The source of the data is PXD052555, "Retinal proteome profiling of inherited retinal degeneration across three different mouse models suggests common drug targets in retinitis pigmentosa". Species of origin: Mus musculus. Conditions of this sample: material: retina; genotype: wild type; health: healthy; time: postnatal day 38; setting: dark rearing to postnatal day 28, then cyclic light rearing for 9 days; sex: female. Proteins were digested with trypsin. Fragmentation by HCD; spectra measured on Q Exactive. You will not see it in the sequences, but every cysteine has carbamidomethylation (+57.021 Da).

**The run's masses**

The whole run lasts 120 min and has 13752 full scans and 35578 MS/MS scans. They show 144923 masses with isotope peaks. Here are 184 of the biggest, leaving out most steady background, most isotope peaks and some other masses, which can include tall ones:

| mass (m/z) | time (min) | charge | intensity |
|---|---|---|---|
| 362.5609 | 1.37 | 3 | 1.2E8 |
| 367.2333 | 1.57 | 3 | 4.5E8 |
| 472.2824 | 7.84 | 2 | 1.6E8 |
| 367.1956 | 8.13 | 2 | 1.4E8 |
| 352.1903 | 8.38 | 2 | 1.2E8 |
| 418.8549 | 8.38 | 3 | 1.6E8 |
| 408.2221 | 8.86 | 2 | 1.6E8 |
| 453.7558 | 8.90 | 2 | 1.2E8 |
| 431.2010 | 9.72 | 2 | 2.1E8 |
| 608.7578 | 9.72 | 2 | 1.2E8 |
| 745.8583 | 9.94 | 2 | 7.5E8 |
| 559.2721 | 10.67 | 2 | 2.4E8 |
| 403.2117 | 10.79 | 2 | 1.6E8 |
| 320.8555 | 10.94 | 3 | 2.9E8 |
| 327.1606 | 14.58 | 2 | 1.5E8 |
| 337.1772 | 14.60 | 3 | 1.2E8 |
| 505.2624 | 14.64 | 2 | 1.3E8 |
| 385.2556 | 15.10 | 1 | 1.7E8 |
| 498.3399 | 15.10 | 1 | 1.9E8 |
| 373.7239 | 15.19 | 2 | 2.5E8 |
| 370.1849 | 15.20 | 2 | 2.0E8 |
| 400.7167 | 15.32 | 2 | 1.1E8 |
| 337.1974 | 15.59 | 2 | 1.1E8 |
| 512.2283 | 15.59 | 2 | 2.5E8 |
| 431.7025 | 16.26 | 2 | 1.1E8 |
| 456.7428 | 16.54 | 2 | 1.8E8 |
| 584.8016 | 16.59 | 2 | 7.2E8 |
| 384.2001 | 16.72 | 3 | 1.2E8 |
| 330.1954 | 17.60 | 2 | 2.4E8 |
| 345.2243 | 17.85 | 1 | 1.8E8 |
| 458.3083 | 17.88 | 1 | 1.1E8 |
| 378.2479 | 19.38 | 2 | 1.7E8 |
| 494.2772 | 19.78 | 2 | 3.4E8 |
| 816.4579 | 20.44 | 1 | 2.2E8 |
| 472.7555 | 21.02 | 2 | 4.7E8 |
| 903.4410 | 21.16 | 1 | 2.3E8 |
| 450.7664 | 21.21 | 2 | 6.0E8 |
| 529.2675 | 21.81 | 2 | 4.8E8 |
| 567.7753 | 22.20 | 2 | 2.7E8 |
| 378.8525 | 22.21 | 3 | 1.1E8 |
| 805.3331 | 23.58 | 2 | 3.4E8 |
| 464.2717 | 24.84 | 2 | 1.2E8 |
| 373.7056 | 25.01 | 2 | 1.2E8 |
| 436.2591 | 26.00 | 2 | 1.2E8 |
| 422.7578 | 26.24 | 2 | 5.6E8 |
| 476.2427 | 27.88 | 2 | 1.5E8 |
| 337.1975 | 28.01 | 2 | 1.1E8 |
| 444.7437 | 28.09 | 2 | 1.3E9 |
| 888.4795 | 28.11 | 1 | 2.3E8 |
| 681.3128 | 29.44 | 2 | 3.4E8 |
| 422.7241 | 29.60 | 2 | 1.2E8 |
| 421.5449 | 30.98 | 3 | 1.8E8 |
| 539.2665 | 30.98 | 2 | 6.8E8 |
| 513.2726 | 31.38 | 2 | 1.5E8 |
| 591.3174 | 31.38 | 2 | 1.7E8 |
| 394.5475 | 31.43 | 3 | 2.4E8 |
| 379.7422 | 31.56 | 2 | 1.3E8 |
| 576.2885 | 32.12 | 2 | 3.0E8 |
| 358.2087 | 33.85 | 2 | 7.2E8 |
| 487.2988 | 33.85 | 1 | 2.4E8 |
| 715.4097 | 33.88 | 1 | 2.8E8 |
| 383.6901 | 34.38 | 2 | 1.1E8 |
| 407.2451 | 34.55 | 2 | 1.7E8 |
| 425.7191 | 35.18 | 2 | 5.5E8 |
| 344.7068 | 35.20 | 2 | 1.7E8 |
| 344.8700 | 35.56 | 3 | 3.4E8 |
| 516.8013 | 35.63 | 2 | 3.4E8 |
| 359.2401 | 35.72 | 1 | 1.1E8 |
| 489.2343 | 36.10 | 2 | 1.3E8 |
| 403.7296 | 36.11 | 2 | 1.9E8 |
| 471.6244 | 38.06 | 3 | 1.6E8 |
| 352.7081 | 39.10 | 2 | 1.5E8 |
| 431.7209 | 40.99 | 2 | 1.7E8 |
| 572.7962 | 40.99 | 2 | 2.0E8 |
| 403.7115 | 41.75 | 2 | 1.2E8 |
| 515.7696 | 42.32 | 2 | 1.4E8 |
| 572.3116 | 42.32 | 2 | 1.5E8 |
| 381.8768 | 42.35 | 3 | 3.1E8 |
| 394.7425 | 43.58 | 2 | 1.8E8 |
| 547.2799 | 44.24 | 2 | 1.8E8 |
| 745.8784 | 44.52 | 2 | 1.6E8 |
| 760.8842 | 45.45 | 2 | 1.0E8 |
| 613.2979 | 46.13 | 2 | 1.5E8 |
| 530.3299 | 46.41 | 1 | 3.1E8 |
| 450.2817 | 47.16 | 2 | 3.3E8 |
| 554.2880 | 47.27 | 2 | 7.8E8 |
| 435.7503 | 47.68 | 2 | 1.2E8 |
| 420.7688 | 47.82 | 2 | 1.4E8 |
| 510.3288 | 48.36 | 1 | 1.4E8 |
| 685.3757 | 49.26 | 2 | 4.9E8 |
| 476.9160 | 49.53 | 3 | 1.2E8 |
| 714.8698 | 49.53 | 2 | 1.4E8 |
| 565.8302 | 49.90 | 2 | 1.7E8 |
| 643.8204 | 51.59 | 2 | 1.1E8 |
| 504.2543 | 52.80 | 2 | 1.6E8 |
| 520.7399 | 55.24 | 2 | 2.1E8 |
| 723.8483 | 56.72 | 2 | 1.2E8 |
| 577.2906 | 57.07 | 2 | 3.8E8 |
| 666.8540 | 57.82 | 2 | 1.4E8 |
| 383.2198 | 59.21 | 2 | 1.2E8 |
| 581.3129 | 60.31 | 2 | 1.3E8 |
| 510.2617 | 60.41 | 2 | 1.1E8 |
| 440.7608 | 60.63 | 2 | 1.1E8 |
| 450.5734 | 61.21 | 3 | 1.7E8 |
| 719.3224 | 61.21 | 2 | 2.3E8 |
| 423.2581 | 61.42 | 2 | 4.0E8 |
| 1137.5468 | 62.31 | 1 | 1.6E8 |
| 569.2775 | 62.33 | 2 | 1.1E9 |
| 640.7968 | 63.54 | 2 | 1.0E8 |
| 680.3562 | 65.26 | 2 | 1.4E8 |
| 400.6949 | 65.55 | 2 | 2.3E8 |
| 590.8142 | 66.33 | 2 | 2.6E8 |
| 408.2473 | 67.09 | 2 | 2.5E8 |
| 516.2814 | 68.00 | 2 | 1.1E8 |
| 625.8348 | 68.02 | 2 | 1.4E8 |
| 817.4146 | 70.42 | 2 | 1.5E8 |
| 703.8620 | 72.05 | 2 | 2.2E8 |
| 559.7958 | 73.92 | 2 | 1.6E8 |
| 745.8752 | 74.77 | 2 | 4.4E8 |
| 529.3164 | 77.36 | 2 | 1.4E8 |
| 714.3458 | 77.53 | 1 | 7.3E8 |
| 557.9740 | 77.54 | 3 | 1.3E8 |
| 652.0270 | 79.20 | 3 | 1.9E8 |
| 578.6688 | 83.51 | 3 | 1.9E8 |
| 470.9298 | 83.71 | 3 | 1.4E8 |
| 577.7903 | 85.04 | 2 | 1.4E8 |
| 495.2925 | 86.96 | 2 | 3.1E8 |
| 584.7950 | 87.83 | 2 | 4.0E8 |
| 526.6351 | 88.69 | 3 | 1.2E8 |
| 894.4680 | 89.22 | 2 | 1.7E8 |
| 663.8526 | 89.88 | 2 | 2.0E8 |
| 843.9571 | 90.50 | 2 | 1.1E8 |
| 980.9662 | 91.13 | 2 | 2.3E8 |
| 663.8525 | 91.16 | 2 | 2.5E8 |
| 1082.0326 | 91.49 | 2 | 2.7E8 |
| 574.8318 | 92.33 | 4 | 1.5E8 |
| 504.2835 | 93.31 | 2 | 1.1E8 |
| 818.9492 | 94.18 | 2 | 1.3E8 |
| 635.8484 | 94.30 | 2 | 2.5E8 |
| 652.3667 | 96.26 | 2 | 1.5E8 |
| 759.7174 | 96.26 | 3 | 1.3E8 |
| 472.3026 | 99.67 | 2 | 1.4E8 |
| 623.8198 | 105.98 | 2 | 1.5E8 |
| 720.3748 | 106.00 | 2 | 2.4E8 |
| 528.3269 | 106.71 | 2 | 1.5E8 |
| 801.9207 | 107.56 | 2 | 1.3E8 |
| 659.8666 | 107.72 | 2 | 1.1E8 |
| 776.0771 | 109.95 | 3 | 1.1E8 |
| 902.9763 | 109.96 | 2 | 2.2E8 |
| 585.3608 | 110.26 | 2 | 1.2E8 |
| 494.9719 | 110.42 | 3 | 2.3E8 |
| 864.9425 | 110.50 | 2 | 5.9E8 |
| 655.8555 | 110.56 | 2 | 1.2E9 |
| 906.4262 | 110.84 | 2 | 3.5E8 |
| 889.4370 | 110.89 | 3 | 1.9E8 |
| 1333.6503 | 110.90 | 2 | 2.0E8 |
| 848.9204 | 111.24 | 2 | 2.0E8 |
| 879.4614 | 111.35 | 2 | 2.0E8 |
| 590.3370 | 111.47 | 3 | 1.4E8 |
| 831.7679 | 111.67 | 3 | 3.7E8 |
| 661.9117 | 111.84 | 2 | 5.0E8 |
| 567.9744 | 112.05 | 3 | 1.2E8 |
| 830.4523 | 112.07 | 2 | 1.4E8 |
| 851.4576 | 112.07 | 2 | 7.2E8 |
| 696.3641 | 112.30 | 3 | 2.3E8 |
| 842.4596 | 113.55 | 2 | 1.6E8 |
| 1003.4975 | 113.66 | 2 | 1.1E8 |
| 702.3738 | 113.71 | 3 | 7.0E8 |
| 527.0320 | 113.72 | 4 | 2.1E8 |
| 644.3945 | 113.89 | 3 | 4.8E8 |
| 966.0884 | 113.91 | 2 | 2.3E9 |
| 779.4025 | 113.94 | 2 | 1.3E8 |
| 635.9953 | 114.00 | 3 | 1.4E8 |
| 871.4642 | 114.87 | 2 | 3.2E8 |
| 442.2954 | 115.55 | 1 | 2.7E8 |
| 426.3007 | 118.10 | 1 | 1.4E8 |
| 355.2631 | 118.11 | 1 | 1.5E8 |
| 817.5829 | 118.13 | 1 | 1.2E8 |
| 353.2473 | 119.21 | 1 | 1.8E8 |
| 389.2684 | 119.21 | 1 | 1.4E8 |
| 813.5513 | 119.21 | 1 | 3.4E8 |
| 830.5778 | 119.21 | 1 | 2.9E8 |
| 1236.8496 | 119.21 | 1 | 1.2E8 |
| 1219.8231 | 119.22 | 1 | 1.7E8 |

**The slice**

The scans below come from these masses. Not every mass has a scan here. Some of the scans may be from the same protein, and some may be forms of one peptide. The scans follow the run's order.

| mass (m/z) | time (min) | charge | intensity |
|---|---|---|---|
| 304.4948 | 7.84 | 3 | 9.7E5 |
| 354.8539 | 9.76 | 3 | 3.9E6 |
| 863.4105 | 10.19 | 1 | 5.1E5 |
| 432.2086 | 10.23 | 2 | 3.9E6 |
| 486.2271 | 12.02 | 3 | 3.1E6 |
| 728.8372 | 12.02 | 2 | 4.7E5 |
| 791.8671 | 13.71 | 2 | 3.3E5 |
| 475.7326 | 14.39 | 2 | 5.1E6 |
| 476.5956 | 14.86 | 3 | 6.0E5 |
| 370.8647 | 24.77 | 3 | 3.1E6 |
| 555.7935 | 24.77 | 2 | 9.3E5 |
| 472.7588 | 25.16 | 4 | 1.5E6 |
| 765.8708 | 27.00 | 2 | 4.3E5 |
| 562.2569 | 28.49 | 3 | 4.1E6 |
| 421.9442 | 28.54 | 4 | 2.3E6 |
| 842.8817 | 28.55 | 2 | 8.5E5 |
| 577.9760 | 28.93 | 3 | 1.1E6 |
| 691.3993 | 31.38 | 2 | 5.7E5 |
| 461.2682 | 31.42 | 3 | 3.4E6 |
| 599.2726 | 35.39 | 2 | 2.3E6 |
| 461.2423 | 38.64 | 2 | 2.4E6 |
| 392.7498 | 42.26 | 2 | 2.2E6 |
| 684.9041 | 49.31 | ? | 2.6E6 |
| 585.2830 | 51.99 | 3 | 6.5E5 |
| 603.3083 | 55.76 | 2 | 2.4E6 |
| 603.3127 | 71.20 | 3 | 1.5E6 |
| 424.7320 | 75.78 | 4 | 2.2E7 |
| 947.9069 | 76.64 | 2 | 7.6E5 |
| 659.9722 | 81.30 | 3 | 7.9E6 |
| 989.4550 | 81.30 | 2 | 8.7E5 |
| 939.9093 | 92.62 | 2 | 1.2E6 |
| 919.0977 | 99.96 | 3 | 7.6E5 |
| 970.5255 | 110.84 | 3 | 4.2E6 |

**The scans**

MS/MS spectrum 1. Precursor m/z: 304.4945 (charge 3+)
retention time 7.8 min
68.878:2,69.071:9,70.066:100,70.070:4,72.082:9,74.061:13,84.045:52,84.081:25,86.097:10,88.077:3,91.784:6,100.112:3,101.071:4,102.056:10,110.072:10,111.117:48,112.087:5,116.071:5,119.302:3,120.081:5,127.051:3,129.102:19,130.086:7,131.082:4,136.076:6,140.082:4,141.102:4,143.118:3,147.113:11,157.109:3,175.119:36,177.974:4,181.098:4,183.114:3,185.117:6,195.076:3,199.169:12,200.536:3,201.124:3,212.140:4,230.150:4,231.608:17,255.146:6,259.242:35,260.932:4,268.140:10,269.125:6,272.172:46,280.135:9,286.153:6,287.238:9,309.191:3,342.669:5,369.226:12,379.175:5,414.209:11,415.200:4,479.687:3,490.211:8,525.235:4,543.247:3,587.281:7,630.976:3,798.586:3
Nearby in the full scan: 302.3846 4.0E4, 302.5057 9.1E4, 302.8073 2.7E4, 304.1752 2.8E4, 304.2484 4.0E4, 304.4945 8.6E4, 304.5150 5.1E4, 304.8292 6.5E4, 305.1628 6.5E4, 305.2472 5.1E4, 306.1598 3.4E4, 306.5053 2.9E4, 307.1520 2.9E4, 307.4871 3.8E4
Interpreted peaks: y1 +R (175.119), y2 +P (272.172), y3 +P (369.226), y3^2+ (185.117), b2 +ER (286.153), b3 +E (415.200), b4 +Q (543.247), y1-18 (157.109), y2-17 (255.146), b2-18 (268.140), b2-17 (269.125), b4-18 (525.235), a1 (102.056), internal REQ (414.209), P immonium (70.066), E-18 immonium (84.045), Q immonium (101.071), R-17 immonium (112.087)
Possible sequences:
1. EREQPPR (prob. 70%)
From: Non-POU domain-containing octamer-binding protein (Nono, Q99K48) (or a close relative), if the peptide is right

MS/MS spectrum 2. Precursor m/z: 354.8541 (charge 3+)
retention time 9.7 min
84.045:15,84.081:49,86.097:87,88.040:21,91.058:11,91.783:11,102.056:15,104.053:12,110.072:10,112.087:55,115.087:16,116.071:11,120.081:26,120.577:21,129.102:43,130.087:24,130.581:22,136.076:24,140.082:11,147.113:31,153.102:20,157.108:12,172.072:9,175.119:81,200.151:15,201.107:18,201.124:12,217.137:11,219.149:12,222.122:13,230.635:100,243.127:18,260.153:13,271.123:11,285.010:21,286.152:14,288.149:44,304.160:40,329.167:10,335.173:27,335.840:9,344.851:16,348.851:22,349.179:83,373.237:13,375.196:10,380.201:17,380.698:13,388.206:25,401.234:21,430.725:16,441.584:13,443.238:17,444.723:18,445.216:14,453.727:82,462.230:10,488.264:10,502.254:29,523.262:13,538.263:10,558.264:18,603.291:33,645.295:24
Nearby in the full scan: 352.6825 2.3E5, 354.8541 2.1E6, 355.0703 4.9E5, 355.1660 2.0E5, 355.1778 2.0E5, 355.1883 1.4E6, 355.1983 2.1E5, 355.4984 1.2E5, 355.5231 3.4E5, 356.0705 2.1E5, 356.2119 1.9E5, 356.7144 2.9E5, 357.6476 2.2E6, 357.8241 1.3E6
Interpreted peaks: y1 +R (175.119), y2 +E (304.160), y3^2+ +R (230.635), y6^2+ +LSD (388.206), y7^2+ +M (453.727), b2 +RM (288.149), b3 +L (401.234), b3^2+ (201.124), b4 +S (488.264), b5 +D (603.291), b6^2+ +R (380.201), b7^2+ +E (444.723), y1-18 (157.108), y2-18 (286.152), y3-17 (443.238), y3-17^2+ (222.122), y4-17 (558.264), y5-17 (645.295), y7-17^2+ (445.216), b2-17 (271.123), a2 (260.153), a3 (373.237), precursor-18^3+ (348.851), precursor-17^3+ (349.179), E-18 immonium (84.045), L/I immonium (86.097), D immonium (88.040), E immonium (102.056), M immonium (104.053), R-17 immonium (112.087)
Possible sequences:
1. RMLSDRER (prob. 99%)
From: Lamin-B1 (Lmnb1, P14733)

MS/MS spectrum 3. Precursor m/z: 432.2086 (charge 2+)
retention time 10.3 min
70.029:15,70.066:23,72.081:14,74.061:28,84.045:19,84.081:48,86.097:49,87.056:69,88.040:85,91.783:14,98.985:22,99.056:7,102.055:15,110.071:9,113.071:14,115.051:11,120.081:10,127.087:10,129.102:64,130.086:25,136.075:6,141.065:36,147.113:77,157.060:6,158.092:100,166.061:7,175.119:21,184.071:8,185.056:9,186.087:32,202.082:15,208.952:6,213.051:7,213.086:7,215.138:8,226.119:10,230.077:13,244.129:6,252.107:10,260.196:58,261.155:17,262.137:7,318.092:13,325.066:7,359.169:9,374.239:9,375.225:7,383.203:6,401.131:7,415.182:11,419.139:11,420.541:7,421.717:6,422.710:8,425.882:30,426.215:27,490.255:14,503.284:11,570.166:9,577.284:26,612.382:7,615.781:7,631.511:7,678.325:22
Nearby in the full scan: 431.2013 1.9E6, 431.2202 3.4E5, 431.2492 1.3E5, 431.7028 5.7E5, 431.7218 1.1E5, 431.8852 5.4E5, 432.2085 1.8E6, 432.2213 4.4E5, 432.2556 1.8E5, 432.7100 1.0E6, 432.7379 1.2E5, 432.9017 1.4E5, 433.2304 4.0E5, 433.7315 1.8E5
Interpreted peaks: y1 +K (147.113), y2 +I (260.196), y3 +D (375.225), y4 +D (490.255), y5 +S (577.284), y6 +T (678.325), b2 +NA (186.087), y1-18 (129.102), y1-17 (130.086), a1 (87.056), a2 (158.092), internal SDD (318.092), internal TSDD (419.139), T immonium (74.061), K-17 immonium (84.081), L/I immonium (86.097), D immonium (88.040)
Possible sequences:
1. NATSDDIK (prob. 99%)
From: DnaJ homolog subfamily C member 5 (Dnajc5, P60904)

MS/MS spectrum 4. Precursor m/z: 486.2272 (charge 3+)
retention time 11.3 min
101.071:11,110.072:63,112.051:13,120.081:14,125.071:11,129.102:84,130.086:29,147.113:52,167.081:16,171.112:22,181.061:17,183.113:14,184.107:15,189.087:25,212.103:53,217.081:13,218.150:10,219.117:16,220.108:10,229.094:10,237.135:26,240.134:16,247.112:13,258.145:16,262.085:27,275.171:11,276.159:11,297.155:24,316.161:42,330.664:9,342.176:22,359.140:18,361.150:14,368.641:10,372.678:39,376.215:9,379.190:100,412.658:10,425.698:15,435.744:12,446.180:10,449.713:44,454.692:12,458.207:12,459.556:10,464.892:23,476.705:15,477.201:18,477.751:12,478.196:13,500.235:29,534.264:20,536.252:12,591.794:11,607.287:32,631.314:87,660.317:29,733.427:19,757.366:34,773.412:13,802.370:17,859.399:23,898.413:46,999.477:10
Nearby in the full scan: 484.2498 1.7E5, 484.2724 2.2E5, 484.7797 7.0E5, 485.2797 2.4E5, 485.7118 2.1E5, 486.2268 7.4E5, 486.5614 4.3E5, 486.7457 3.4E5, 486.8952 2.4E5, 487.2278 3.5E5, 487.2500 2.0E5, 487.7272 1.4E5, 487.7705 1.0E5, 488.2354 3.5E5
Interpreted peaks: y1 +K (147.113), y2 +Q (275.171), y3 +T (376.215), y4 +C (536.252), y5 +A (607.287), y6^2+ +H (372.678), y8 +PG (898.413), y8^2+ (449.713), y9 +T (999.477), y9^2+ (500.235), b2 +PN (212.103), b3 +M(ox) (359.140), b4 +V (458.207), b8^2+ (425.698), y1-18 (129.102), y1-17 (130.086), y2-17 (258.145), a2 (184.107), precursor-64^3+ (464.892), Q immonium (101.071), H immonium (110.072)
Possible sequences:
1. PNM(ox)VTPGHACTQK (prob. 99%)
From: Fructose-bisphosphate aldolase A (Aldoa, P05064)

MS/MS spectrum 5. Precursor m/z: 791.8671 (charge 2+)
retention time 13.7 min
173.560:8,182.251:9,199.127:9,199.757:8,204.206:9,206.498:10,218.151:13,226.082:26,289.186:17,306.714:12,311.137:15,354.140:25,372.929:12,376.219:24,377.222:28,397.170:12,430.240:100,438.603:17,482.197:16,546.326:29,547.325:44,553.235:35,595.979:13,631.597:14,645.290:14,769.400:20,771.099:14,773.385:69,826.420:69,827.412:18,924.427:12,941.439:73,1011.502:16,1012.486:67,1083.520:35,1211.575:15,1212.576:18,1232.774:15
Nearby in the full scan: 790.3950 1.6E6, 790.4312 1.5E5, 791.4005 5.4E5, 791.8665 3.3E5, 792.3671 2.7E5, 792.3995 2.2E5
Interpreted peaks: y4 (430.240), y7 +PNQ (769.400), y8 +G (826.420), y9 +N(deam) (941.439), y10 +A (1012.486), y11 +A (1083.520), y12 +Q (1211.575), y9-17 (924.427), b2-18 (226.082), b3-18 (354.140), b4-18 (482.197), b5-18 (553.235), y12 13C (1212.576)
Possible sequences:
1. ENQQAAN(deam)GPNQPSAR (prob. 99%)
From: Y-box-binding protein 3 (Ybx3, Q9JKB3)

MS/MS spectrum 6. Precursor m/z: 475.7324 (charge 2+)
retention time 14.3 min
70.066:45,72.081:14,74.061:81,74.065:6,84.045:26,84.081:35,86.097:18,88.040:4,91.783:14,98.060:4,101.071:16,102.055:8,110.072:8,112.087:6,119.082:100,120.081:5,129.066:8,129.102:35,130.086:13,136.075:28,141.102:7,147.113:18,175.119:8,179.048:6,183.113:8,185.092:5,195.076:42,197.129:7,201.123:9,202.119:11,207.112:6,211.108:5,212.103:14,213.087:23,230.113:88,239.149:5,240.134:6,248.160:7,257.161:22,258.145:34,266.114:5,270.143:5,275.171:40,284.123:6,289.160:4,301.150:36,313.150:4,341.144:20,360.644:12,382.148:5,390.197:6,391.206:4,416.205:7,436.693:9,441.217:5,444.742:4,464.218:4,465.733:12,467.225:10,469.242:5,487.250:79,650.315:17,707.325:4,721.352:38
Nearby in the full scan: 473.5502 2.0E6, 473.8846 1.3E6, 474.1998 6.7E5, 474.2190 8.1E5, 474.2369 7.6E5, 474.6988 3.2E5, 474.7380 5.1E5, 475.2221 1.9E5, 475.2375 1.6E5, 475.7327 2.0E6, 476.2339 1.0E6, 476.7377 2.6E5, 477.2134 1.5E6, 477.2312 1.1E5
Interpreted peaks: y1 +K (147.113), y2 +Q (275.171), y3 +D (390.197), y4 +P (487.250), y5 +Y (650.315), y6 +A (721.352), b2 +TQ (230.113), b3 +A (301.150), b4 +Y (464.218), y1-18 (129.102), y1-17 (130.086), y2-18 (257.161), y2-17 (258.145), y4-18 (469.242), y7-18^2+ (416.205), b2-18 (212.103), b2-17 (213.087), b3-17 (284.123), a1 (74.061), a2 (202.119), internal PDQ (341.144), P immonium (70.066), Q-17 immonium (84.045), K-17 immonium (84.081), D immonium (88.040), Q immonium (101.071), Y immonium (136.075)
Possible sequences:
1. TQAYPDQK (prob. 99%)
From: Phosphoglucomutase-1 (Pgm1, Q9D0F9)

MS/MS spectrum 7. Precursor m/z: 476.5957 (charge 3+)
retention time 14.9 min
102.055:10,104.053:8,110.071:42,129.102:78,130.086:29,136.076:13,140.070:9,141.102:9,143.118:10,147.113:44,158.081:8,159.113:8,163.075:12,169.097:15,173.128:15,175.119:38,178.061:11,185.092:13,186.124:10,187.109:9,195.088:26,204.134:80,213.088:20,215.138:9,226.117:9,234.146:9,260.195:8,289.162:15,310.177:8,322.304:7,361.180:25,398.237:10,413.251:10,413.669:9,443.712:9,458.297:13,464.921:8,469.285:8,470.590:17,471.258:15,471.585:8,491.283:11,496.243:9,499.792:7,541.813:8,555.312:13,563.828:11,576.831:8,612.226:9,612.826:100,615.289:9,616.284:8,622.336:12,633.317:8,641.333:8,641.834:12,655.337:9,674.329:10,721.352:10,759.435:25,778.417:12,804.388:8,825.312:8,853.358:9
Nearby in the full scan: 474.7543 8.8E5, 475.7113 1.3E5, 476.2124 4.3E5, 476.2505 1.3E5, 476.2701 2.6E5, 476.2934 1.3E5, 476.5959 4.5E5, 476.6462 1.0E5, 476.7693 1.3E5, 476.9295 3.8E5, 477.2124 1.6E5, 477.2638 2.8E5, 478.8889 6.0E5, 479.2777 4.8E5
Interpreted peaks: y1 +K (147.113), y2 +G (204.134), y6 (633.317), b7^2+ (398.237), b9^2+ +VS (491.283), b10^2+ +Q (555.312), b11^2+ +D (612.826), b12^2+ +G (641.333), y1-18 (129.102), y1-17 (130.086), y2-18 (186.124), y2-17 (187.109), precursor-18^3+ (470.590), b12^2+ 13C (641.834)
Possible sequences:
1. RSRPLNAVSQDGK (prob. 80%)
From: Y-box-binding protein 3 (Ybx3, Q9JKB3), if the peptide is right

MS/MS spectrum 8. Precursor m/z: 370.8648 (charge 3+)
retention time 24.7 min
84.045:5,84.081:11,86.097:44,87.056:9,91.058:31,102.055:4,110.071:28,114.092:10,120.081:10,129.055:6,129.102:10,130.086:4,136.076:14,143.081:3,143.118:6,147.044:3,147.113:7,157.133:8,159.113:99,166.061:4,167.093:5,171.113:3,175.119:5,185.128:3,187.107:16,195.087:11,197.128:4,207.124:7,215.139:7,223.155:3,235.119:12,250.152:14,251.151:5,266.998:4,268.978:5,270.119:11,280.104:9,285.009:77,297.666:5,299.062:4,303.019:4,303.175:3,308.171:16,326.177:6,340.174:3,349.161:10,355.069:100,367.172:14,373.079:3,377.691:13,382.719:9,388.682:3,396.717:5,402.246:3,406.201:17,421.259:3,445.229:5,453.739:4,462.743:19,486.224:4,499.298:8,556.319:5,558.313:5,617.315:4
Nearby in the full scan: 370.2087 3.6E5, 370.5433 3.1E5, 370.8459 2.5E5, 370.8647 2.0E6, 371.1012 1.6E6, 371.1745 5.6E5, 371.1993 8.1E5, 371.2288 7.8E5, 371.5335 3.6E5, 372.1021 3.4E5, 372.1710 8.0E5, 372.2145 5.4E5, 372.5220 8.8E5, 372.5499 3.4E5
Interpreted peaks: y3 +HGG (270.119), y4 +P (367.172), y6 +LH (617.315), y7^2+ +H (377.691), y8^2+ +G (406.201), y9^2+ +I (462.743), b2 +SV (187.107), y4-18 (349.161), a2 (159.113), internal IGH (308.171), internal IGHL (421.259), internal GHLH (445.229), L/I immonium (86.097), H immonium (110.071)
Possible sequences:
1. SVIGHLHPHGG (prob. 99%)
From: Isocitrate dehydrogenase [NAD] subunit, mitochondrial (Idh3b, Q91VA7)

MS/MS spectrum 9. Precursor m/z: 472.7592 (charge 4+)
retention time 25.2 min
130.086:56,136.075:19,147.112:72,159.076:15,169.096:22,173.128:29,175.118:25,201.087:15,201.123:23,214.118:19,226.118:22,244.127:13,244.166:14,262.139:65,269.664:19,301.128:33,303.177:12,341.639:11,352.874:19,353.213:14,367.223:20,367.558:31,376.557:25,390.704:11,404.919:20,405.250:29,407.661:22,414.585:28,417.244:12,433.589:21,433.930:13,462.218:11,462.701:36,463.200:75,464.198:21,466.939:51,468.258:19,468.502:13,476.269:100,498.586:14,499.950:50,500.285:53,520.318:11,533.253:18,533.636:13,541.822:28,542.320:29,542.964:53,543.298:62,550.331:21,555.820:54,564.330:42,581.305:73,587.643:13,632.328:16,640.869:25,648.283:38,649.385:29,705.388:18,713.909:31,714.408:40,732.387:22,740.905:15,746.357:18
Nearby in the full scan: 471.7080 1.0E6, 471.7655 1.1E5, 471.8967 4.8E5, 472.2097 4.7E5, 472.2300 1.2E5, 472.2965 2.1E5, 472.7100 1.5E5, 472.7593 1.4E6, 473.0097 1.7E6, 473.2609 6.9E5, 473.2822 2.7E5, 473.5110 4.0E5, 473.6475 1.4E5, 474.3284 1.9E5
Interpreted peaks: y1 +K (147.112), y2 +D (262.139), y4 +AE (462.218), y6 +GE (648.283), b5^2+ (269.664), b10^3+ (352.874), b11^2+ +A (564.330), b11^3+ (376.557), b13^2+ +IG (649.385), b14^2+ +E (713.909), b14^3+ (476.269), b15^3+ +A (499.950), b16^3+ +E (542.964), b17^3+ +D (581.305), y1-17 (130.086), y2-18 (244.127), b11-17^2+ (555.820), b13-17^2+ (640.869), b14-17^2+ (705.388), b15-17^2+ (740.905), precursor-18^4+ (468.258), precursor-17^4+ (468.502), internal PA (169.096), internal EA (201.087), internal GPA (226.118), b15^3+ 13C (500.285), b16^3+ 13C (543.298), b14^2+ 13C (714.408)
Possible sequences:
1. RGPARPRPAPAIGEAEDK (prob. 99%)
From: Y-box-binding protein 3 (Ybx3, Q9JKB3)

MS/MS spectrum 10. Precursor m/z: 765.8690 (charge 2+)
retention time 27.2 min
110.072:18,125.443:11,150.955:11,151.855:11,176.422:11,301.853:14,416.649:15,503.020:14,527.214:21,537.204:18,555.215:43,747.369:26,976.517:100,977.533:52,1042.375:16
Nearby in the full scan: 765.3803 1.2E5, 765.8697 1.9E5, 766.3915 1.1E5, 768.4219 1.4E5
Interpreted peaks: b4 (527.214)
Possible sequences:
1. SFYERGVAVLCTE (prob. 45%)
From: Cytoplasmic dynein 1 heavy chain 1 (Dync1h1, Q9JHU4), if the peptide is right

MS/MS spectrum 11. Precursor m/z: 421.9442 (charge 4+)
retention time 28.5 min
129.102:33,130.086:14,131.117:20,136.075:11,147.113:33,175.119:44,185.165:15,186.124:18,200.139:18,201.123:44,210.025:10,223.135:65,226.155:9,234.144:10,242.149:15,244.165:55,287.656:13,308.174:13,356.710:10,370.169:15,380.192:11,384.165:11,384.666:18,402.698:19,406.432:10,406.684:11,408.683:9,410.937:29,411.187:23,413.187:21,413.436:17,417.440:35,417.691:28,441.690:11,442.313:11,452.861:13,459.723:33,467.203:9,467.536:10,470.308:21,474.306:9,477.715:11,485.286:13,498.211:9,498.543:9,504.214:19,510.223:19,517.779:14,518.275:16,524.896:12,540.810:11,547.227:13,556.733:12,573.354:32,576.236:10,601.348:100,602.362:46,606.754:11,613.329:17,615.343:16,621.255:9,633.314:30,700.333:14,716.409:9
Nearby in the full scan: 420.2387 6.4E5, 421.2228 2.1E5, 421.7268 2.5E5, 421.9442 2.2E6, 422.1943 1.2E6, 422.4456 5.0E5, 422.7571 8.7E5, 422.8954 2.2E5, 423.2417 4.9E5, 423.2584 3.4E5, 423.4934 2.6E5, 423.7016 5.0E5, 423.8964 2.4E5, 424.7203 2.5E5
Interpreted peaks: y1 +R (175.119), y3^2+ +NR (223.135), y4^2+ +E (287.656), y6^2+ +TE (402.698), y7^2+ +N (459.723), y11^3+ (452.861), b2 +LQ (242.149), precursor-18^4+ (417.440), precursor-17^4+ (417.691)
Possible sequences:
1. LQSIGTENTEENRR with a calcium ion in place of two protons (+37.947 Da); the site is not settled (prob. 90%)
From: Fructose-bisphosphate aldolase A (Aldoa, P05064)

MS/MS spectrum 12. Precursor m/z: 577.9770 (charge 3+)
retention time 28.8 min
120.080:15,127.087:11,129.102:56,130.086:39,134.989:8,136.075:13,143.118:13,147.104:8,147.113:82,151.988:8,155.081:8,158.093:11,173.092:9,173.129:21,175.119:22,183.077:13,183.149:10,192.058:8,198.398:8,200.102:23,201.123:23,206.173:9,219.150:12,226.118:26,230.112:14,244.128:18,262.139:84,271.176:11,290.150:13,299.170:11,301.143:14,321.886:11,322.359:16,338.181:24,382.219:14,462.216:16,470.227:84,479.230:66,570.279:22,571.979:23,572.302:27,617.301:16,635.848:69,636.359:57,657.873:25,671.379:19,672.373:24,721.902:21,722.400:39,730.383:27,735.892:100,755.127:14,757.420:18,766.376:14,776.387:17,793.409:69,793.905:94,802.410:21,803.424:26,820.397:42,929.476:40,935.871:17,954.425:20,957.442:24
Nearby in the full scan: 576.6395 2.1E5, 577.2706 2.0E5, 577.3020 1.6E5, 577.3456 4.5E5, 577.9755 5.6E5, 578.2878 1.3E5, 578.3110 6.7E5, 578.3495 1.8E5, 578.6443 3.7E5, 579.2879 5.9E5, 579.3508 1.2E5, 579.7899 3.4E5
Against scan 9, this peptide measures about 156.10 Da lighter. Recurring here: that scan's y1, y2 and y4. Moved by the same mass, divided by the ion's charge: scan 9's b14^2+ to 635.848 (b13^2+ here).
Interpreted peaks: y1 +K (147.113), y2 +D (262.139), y4 +AE (462.216), b2 +GP (155.081), b3 +A (226.118), b4 +R (382.219), b13^2+ (635.848), b15^2+ +AE (735.892), b16^2+ +D (793.409), y1-18 (129.102), y1-17 (130.086), y2-18 (244.128), a2 (127.087), precursor-17^3+ (572.302), b16^2+ 13C (793.905)
Possible sequences:
1. GPARPRPAPAIGEAEDK (prob. 99%)
From: Y-box-binding protein 3 (Ybx3, Q9JKB3)

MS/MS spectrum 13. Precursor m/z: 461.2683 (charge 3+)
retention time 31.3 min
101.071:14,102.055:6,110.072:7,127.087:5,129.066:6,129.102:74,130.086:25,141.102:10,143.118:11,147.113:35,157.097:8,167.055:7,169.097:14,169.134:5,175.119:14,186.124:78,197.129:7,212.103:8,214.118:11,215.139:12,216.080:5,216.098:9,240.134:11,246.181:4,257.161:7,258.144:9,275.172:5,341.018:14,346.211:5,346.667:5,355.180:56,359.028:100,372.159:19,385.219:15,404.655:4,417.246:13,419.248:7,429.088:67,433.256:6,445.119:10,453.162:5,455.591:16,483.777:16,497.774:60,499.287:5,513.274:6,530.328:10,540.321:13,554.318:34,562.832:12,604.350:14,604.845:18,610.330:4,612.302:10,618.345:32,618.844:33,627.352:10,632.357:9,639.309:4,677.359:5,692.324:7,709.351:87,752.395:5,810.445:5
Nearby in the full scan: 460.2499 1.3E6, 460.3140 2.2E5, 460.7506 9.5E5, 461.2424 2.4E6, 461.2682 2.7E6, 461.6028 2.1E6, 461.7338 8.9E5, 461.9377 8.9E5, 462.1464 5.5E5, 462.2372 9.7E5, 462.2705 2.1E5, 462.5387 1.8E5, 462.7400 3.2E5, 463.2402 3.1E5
Interpreted peaks: y1 +K (147.113), y2 +Q (275.172), y8^2+ (499.287), b3 +RVE (385.219), b7^2+ (433.256), b8^2+ +E (497.774), b9^2+ +L (554.318), b10^2+ +Q (618.345), y1-18 (129.102), y1-17 (130.086), y2-18 (257.161), y2-17 (258.144), precursor-17^3+ (455.591), internal LRNE (513.274), internal PLRNE (610.330), Q immonium (101.071), E immonium (102.055), b10^2+ 13C (618.844)
Possible sequences:
1. RVEPLRNELQK (prob. 99%)
From: Cytoplasmic dynein 1 heavy chain 1 (Dync1h1, Q9JHU4)

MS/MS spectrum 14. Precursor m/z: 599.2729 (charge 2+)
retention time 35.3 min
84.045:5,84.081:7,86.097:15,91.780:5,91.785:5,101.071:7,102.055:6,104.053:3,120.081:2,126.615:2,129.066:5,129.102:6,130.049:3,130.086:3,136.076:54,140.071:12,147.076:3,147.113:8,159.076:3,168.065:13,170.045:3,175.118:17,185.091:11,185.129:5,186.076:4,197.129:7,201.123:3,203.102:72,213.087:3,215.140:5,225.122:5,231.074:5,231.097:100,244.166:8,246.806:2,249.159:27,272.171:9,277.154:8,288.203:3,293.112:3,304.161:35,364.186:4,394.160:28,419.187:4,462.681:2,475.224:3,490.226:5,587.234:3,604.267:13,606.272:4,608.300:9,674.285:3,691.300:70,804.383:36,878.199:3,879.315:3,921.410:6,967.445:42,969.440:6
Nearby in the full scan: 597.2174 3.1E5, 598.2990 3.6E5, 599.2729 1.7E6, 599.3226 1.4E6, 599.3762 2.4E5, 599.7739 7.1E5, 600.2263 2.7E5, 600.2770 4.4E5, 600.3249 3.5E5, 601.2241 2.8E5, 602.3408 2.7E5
Interpreted peaks: y1 +R (175.118), y2 +E (304.161), y3 +D (419.187), y4 +A (490.226), y5 +N (604.267), y6 +S (691.300), y7 +L (804.383), y8 +Y (967.445), b2 +TE (231.097), b3 +Y (394.160), y8-18^2+ (475.224), b2-18 (213.087), a2 (203.102), internal LS (201.123), internal YL-28 (249.159), internal YL (277.154), internal EY (293.112), internal YLS (364.186), E-18 immonium (84.045), L/I immonium (86.097), E immonium (102.055), Y immonium (136.076)
Possible sequences:
1. TEYLSNADER (prob. 99%)
From: Cytoplasmic dynein 1 heavy chain 1 (Dync1h1, Q9JHU4)

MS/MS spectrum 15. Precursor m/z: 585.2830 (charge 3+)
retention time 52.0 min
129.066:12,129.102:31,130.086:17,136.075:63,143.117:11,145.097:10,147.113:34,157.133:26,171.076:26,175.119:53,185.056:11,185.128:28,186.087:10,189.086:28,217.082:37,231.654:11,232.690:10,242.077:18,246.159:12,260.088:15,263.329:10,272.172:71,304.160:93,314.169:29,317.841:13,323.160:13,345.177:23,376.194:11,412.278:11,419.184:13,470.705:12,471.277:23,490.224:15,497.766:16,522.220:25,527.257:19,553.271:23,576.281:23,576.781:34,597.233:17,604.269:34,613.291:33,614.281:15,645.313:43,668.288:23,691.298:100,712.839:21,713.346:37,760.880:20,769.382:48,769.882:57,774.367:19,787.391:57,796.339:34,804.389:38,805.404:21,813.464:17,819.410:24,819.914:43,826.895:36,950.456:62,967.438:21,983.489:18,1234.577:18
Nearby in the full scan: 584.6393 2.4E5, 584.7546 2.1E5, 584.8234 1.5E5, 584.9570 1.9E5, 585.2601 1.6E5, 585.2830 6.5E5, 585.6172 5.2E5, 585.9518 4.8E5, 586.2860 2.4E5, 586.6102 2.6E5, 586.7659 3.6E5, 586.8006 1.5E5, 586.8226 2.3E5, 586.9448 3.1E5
Relative to scan 14, the neutral mass is about 556.30 Da heavier. Shared peaks include that scan's y1, y2, y3, y4, y5, y6, y7 and y8. Moved by the same mass: that scan's b2 to 787.391 (b7 here), b3 to 950.456 (b8 here).
Interpreted peaks: y1 +R (175.119), y2 +E (304.160), y3 +D (419.184), y4 +A (490.224), y5 +N (604.269), y6 +S (691.298), y7 +L (804.389), y8 +Y (967.438), y12^2+ (712.839), y13^2+ +I (769.382), y14^2+ +D (826.895), b2 +TD (217.082), b7 (787.391), b8 +Y (950.456), a2 (189.086), internal IA-28 (157.133), internal IA (185.128), internal NA (186.087), Y immonium (136.075), y12^2+ 13C (713.346), y13^2+ 13C (769.882)
Possible sequences:
1. TDIARTEYLSNADER (prob. 99%)
From: Cytoplasmic dynein 1 heavy chain 1 (Dync1h1, Q9JHU4)

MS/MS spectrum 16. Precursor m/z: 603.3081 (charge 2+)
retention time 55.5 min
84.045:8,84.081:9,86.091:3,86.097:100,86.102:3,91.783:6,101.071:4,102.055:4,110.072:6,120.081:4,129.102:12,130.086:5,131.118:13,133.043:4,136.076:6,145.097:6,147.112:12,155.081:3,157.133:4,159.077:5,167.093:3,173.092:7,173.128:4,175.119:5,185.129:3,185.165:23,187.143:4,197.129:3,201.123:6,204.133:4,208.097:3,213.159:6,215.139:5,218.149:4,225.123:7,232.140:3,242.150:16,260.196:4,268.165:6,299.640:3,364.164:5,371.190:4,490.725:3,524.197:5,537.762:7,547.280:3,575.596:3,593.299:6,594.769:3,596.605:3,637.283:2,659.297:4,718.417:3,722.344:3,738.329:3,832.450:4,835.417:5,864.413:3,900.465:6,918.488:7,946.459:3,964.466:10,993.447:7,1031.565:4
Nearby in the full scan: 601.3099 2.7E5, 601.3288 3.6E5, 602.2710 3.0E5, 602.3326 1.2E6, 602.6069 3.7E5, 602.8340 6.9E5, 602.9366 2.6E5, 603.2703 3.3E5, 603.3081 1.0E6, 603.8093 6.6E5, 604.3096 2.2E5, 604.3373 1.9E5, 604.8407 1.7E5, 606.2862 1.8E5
Interpreted peaks: y1 +K (147.112), y2 +A (218.149), y5 +DM(ox)L (593.299), y6 +E (722.344), y7 +L (835.417), y8 +E (964.466), b2 +IQ (242.150), b3 +E (371.190), y1-18 (129.102), y1-17 (130.086), y2-17 (201.123), y8-64 (900.465), y8-18 (946.459), y9-18^2+ (537.762), b2-17 (225.123), internal LA-28 (157.133), internal LA (185.129), E-18 immonium (84.045), K-17 immonium (84.081), L/I immonium (86.097), Q immonium (101.071), E immonium (102.055)
Possible sequences:
1. IQELEDM(ox)LAK (prob. 99%)
From: Lamin-B1 (Lmnb1, P14733)
Likely also present: QFRNCM(ox)LTTLCCGK, charge 3, m/z 602.27; its peaks: y2 (204.133), y3 (364.164), y4 (524.197), y5 (637.283), y6 (738.329)

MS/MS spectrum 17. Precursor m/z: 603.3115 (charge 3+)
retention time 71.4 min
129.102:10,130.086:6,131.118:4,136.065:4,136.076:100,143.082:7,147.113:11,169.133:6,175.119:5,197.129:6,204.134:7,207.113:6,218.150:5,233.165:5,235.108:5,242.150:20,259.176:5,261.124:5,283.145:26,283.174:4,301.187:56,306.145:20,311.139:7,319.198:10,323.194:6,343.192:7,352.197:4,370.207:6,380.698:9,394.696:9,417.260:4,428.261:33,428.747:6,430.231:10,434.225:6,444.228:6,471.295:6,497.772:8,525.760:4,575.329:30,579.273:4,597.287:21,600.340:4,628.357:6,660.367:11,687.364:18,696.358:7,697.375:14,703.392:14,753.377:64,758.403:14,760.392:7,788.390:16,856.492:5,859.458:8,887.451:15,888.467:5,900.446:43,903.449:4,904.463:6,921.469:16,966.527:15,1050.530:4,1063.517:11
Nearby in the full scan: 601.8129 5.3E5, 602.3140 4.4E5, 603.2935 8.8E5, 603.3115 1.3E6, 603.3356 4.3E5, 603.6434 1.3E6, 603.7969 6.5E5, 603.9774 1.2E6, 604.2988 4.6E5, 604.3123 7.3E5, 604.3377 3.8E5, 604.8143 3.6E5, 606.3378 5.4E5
Interpreted peaks: y1 +K (147.113), y2 +G (204.134), y3 +P (301.187), y5 +GL (471.295), y6 +E (600.340), y7 +S (687.364), y8 +A (758.403), y9 +Y (921.469), b3 +FLR (417.260), b5 +PN (628.357), b6 +C (788.390), b6^2+ (394.696), b7 +V (887.451), b7^2+ (444.228), b8 +Y (1050.530), b8^2+ (525.760), y1-18 (129.102), y1-17 (130.086), y3-18 (283.174), y9-18 (903.449), a2 (233.165), a6 (760.392), a7 (859.458), precursor^2+ (904.463), Y immonium (136.076)
Possible sequences:
1. FLRPNCVYASEGLPGK (prob. 99%)
From: Potassium voltage-gated channel subfamily B member 1 (Kcnb1, Q03717)

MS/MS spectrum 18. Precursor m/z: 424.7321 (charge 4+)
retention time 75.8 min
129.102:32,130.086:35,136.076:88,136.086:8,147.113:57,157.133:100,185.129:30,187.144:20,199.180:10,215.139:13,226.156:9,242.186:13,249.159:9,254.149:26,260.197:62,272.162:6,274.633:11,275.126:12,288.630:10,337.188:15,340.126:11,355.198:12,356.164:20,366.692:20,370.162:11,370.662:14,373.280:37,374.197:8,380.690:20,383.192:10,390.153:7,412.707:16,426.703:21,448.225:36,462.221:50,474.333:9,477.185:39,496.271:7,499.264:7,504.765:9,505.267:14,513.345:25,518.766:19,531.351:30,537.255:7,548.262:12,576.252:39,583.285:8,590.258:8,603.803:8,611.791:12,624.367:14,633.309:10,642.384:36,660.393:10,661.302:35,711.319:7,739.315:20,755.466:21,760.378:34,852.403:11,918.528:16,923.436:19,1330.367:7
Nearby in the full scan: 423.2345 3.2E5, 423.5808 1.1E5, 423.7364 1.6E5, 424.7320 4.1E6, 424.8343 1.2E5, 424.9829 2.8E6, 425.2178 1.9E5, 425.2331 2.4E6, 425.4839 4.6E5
Interpreted peaks: y1 +K (147.113), y2 +L (260.197), y3 +L (373.280), y3^2+ (187.144), y4 +T (474.333), y5 +G (531.351), y6 +E (660.393), b2 +AL (185.129), b3 +S (272.162), b6 +DHH (661.302), b7 +V (760.378), b7^2+ (380.690), b8 +Y (923.436), b8^2+ (462.221), b9^2+ +L (518.766), b10^2+ +E (583.285), b11^2+ +G (611.791), y1-18 (129.102), y1-17 (130.086), y2-18 (242.186), y5-18 (513.345), y6-18 (642.384), y7-18 (755.466), y8-18 (918.528), b3-18 (254.149), a2 (157.133), a6 (633.309), internal TL (215.139), internal HH (275.126), internal SDH (340.126), internal DHH (390.153), internal SDHH (477.185), internal VYLE (505.267), internal HHVY (537.255), Y immonium (136.076)
Possible sequences:
1. ALSDHHVYLEGTLLK (prob. 99%)
From: Fructose-bisphosphate aldolase A (Aldoa, P05064) (or a close relative)

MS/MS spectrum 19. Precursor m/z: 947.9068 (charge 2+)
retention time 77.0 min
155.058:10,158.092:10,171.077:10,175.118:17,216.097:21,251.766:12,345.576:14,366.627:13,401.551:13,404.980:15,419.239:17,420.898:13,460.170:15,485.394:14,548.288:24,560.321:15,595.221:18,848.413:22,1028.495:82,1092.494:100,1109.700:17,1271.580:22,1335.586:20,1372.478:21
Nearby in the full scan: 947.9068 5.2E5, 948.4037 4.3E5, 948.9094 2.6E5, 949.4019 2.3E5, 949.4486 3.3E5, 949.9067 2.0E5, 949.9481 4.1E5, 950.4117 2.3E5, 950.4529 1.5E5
Interpreted peaks: y1 +R (175.118), y3 +MI (419.239), y4 +E (548.288), y7 +GGW (848.413), y9 +PM(ox) (1092.494), y11 +DQ (1335.586), b2 +NT (216.097), y1-17 (158.092), y9-64 (1028.495), y11-64 (1271.580)
Possible sequences:
1. NTSEQDQPM(ox)GGWEMIR (prob. 90%)
From: Lamin-B1 (Lmnb1, P14733)

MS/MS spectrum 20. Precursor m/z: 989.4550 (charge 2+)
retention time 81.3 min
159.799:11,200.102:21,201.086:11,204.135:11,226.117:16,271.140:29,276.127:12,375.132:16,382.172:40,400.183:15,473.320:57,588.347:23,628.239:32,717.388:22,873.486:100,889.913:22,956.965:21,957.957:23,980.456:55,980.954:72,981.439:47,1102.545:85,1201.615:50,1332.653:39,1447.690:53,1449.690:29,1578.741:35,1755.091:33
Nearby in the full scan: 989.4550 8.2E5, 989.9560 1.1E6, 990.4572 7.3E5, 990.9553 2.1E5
Interpreted peaks: y2 +GK (204.135), y4 +LR (473.320), y5 +D (588.347), y6 +E (717.388), y8 +GV (873.486), y10 +ND (1102.545), y11 +V (1201.615), y12 +M (1332.653), y13 +D (1447.690), y14 +M (1578.741), b2 +EA (201.086), b4 +AQ (400.183), b4-18 (382.172), b6-18 (628.239), precursor-18^2+ (980.456), precursor-17^2+ (980.954), internal AQ (200.102), internal AAQ (271.140), internal QMD (375.132)
Possible sequences:
1. EAAQMDMVNDGVEDLRGK (prob. 99%)
From: Glutathione S-transferase P 1 (Gstp1, P19157)

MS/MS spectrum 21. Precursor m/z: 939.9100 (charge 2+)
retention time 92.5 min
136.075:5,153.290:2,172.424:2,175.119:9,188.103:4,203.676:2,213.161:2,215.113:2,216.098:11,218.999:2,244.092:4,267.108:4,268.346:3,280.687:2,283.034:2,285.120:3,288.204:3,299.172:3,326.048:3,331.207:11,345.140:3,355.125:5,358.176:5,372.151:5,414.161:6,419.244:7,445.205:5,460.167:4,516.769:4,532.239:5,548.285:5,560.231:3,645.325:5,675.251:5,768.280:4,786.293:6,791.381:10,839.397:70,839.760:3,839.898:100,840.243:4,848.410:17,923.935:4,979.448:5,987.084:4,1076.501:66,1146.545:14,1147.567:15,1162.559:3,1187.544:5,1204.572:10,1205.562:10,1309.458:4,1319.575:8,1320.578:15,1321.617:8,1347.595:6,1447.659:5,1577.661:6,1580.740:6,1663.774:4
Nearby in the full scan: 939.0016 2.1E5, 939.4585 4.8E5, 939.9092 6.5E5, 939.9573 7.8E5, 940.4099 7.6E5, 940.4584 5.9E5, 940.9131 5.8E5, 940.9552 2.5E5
Compared with scan 19, the neutral mass is about 15.99 Da lighter. The peaks in common include that scan's b2, y1, y3, y4 and y7. Shifted by that mass: that scan's y9 to 1076.501, y11 to 1319.575.
Interpreted peaks: y1 +R (175.119), y2 +I (288.204), y3 +M (419.244), y4 +E (548.285), y6 +GW (791.381), y7 +G (848.410), y8 +M (979.448), y9 +P (1076.501), y10 +Q (1204.572), y11 +D (1319.575), y12 +Q (1447.659), b2 +NT (216.098), b5 +SEQ (560.231), b6 +D (675.251), y10-17 (1187.544), b3-18 (285.120), b4-18 (414.161), b7-17 (786.293), a2 (188.103), a5 (532.239), internal SEQ (345.140), internal QDQ (372.151), internal SEQD (460.167)
Possible sequences:
1. NTSEQDQPMGGWEMIR (prob. 99%)
From: Lamin-B1 (Lmnb1, P14733)

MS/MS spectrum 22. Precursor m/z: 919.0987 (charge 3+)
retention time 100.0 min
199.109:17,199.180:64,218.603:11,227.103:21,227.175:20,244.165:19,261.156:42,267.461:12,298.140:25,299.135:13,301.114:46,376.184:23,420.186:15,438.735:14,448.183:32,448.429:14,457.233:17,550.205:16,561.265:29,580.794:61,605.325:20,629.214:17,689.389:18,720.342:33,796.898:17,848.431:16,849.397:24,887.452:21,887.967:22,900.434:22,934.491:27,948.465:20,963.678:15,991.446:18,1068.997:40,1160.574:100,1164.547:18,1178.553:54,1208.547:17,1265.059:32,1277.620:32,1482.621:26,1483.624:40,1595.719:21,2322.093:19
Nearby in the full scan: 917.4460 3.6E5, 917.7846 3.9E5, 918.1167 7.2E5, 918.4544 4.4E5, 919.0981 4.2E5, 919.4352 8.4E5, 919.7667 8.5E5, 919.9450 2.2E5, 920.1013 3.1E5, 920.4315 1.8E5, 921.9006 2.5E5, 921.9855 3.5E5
Interpreted peaks: y2 +NK (261.156), y3 +D (376.184), y6 +LTV (689.389), y9 +GTS (934.491), y11 +PE (1160.574), y11^2+ (580.794), y15^2+ (796.898), y23^2+ (1265.059), b2 +LI (227.175), b4 +DD (457.233), b13 (1482.621), b14 +L (1595.719), a2 (199.180), internal EPA (298.140), b13 13C (1483.624)
Possible sequences:
1. LIDDYGVEEEPAELPEGTSLTVDNK with a sodium ion in place of a proton (+21.982 Da) (unlocalised) (prob. 40%)
From: Transcriptional activator protein Pur-alpha (Pura, P42669), if the peptide is right

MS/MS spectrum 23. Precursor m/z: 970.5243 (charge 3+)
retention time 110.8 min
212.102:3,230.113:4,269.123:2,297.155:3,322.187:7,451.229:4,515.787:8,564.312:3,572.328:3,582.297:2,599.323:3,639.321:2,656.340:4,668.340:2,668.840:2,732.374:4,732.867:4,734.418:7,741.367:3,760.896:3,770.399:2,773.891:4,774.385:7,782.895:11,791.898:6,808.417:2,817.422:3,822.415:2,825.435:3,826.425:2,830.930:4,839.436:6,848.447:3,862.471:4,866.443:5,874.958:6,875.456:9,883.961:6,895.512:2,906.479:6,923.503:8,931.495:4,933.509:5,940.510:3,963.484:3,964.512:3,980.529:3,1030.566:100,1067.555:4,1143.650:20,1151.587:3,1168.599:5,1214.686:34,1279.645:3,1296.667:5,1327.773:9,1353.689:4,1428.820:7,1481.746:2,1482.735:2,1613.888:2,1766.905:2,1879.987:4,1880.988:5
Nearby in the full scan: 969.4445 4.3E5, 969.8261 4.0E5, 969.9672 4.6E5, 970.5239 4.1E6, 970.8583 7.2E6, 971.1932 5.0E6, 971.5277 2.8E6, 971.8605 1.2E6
Interpreted peaks: y2 +FR (322.187), y3 +E (451.229), y4 +I (564.312), y6 +GL (734.418), y7 +Q (862.471), y8 +A (933.509), y9 +P (1030.566), y9^2+ (515.787), y10 +L (1143.650), y10^2+ (572.328), y11 +A (1214.686), y12 +I (1327.773), y13 +T (1428.820), y15 +GQ (1613.888), b2 +QT (230.113), b5 +VNR (599.323), b6 +G (656.340), b9 +PGL (923.503), b10 +G (980.529), b11 +S (1067.555), b12 +T (1168.599), b13 +Q (1296.667), b14 +G (1353.689), b15 +Q (1481.746), b15^2+ (741.367), b16^2+ +T (791.898), b17^2+ +I (848.447), b18 +A (1766.905), b18^2+ (883.961), b19 +L (1879.987), b19^2+ (940.510), b2-18 (212.102), b5-17 (582.297), b6-17 (639.321), b9-17 (906.479), b10-17 (963.484), b12-17 (1151.587), b13-17 (1279.645), b14-18^2+ (668.340), b14-17^2+ (668.840), b15-18^2+ (732.374), b15-17^2+ (732.867), b16-18^2+ (782.895), b17-18^2+ (839.436), b18-18^2+ (874.958), b18-17^2+ (875.456), b19-18^2+ (931.495), a9 (895.512), precursor-18^3+ (964.512), internal PAQ (297.155), b19 13C (1880.988)
Possible sequences:
1. QTVNRGPGLGSTQGQTIALPAQGLIEFR (prob. 99%)
From: Transcriptional activator protein Pur-alpha (Pura, P42669)

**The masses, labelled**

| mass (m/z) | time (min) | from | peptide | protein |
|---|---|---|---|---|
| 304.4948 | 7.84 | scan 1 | EREQPPR (uncertain) | Nono (or a close relative), if the peptide is right |
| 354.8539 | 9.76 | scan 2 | RMLSDRER | Lmnb1 |
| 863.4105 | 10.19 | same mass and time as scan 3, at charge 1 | NATSDDIK | Dnajc5 |
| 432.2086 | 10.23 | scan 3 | NATSDDIK | Dnajc5 |
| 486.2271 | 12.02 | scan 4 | PNM(ox)VTPGHACTQK | Aldoa |
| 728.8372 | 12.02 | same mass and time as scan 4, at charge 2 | PNM(ox)VTPGHACTQK | Aldoa |
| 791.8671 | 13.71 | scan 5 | ENQQAAN(deam)GPNQPSAR | Ybx3 |
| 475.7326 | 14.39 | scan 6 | TQAYPDQK | Pgm1 |
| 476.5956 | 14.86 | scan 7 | RSRPLNAVSQDGK (uncertain) | Ybx3, if the peptide is right |
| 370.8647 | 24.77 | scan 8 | SVIGHLHPHGG | Idh3b |
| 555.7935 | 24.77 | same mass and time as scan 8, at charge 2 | SVIGHLHPHGG | Idh3b |
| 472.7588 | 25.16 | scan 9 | RGPARPRPAPAIGEAEDK | Ybx3 |
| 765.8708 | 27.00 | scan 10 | SFYERGVAVLCTE (only a guess) | Dync1h1, if the peptide is right |
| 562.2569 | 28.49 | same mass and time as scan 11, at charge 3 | LQSIGTENTEENRR with a calcium ion in place of two protons (+37.947 Da); the site is not settled | Aldoa |
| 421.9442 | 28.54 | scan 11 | LQSIGTENTEENRR and a calcium ion in place of two protons (+37.947 Da), position not fixed by the fragments | Aldoa |
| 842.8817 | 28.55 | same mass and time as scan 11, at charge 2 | LQSIGTENTEENRR with a calcium ion in place of two protons (+37.947 Da) (unlocalised) | Aldoa |
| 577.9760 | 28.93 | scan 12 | GPARPRPAPAIGEAEDK | Ybx3 |
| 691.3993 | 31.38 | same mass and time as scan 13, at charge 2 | RVEPLRNELQK | Dync1h1 |
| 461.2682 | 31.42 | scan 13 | RVEPLRNELQK | Dync1h1 |
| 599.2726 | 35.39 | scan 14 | TEYLSNADER | Dync1h1 |
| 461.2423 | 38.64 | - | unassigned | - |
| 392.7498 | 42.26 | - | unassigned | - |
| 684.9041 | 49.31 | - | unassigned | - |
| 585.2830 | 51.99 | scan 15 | TDIARTEYLSNADER | Dync1h1 |
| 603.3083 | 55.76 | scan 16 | IQELEDM(ox)LAK | Lmnb1 |
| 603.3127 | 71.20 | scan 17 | FLRPNCVYASEGLPGK | Kcnb1 |
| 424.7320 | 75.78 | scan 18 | ALSDHHVYLEGTLLK | Aldoa (or a close relative) |
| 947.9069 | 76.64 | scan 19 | NTSEQDQPM(ox)GGWEMIR | Lmnb1 |
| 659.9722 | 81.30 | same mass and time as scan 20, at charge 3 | EAAQMDMVNDGVEDLRGK | Gstp1 |
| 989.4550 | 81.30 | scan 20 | EAAQMDMVNDGVEDLRGK | Gstp1 |
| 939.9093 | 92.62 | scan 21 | NTSEQDQPMGGWEMIR | Lmnb1 |
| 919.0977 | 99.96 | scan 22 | LIDDYGVEEEPAELPEGTSLTVDNK + a sodium ion in place of a proton (+21.982 Da) (site open) (only a guess) | Pura, if the peptide is right |
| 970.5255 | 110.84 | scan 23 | QTVNRGPGLGSTQGQTIALPAQGLIEFR | Pura |

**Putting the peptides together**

- Scans 2, 16, 19 and 21: 3 peptides of Lamin-B1 (Lmnb1, P14733). These scans cover residues 322-331, 338-345 and 459-474 of its 588 residues.
- Scans 4, 11 and 18: 3 peptides of Fructose-bisphosphate aldolase A (Aldoa, P05064). These scans cover residues 44-57 and 216-243 of its 364 residues. 1 of the peptides could also come from a close relative.
- Scans 5, 9 and 12: 3 peptides of Y-box-binding protein 3 (Ybx3, Q9JKB3). These scans cover residues 283-315 of its 361 residues. Scan 7 may belong here too.
- Scans 13, 14 and 15: 3 peptides of Cytoplasmic dynein 1 heavy chain 1 (Dync1h1, Q9JHU4). These scans cover residues 3406-3416 and 3543-3557 of its 4644 residues. Scan 10 may belong here too.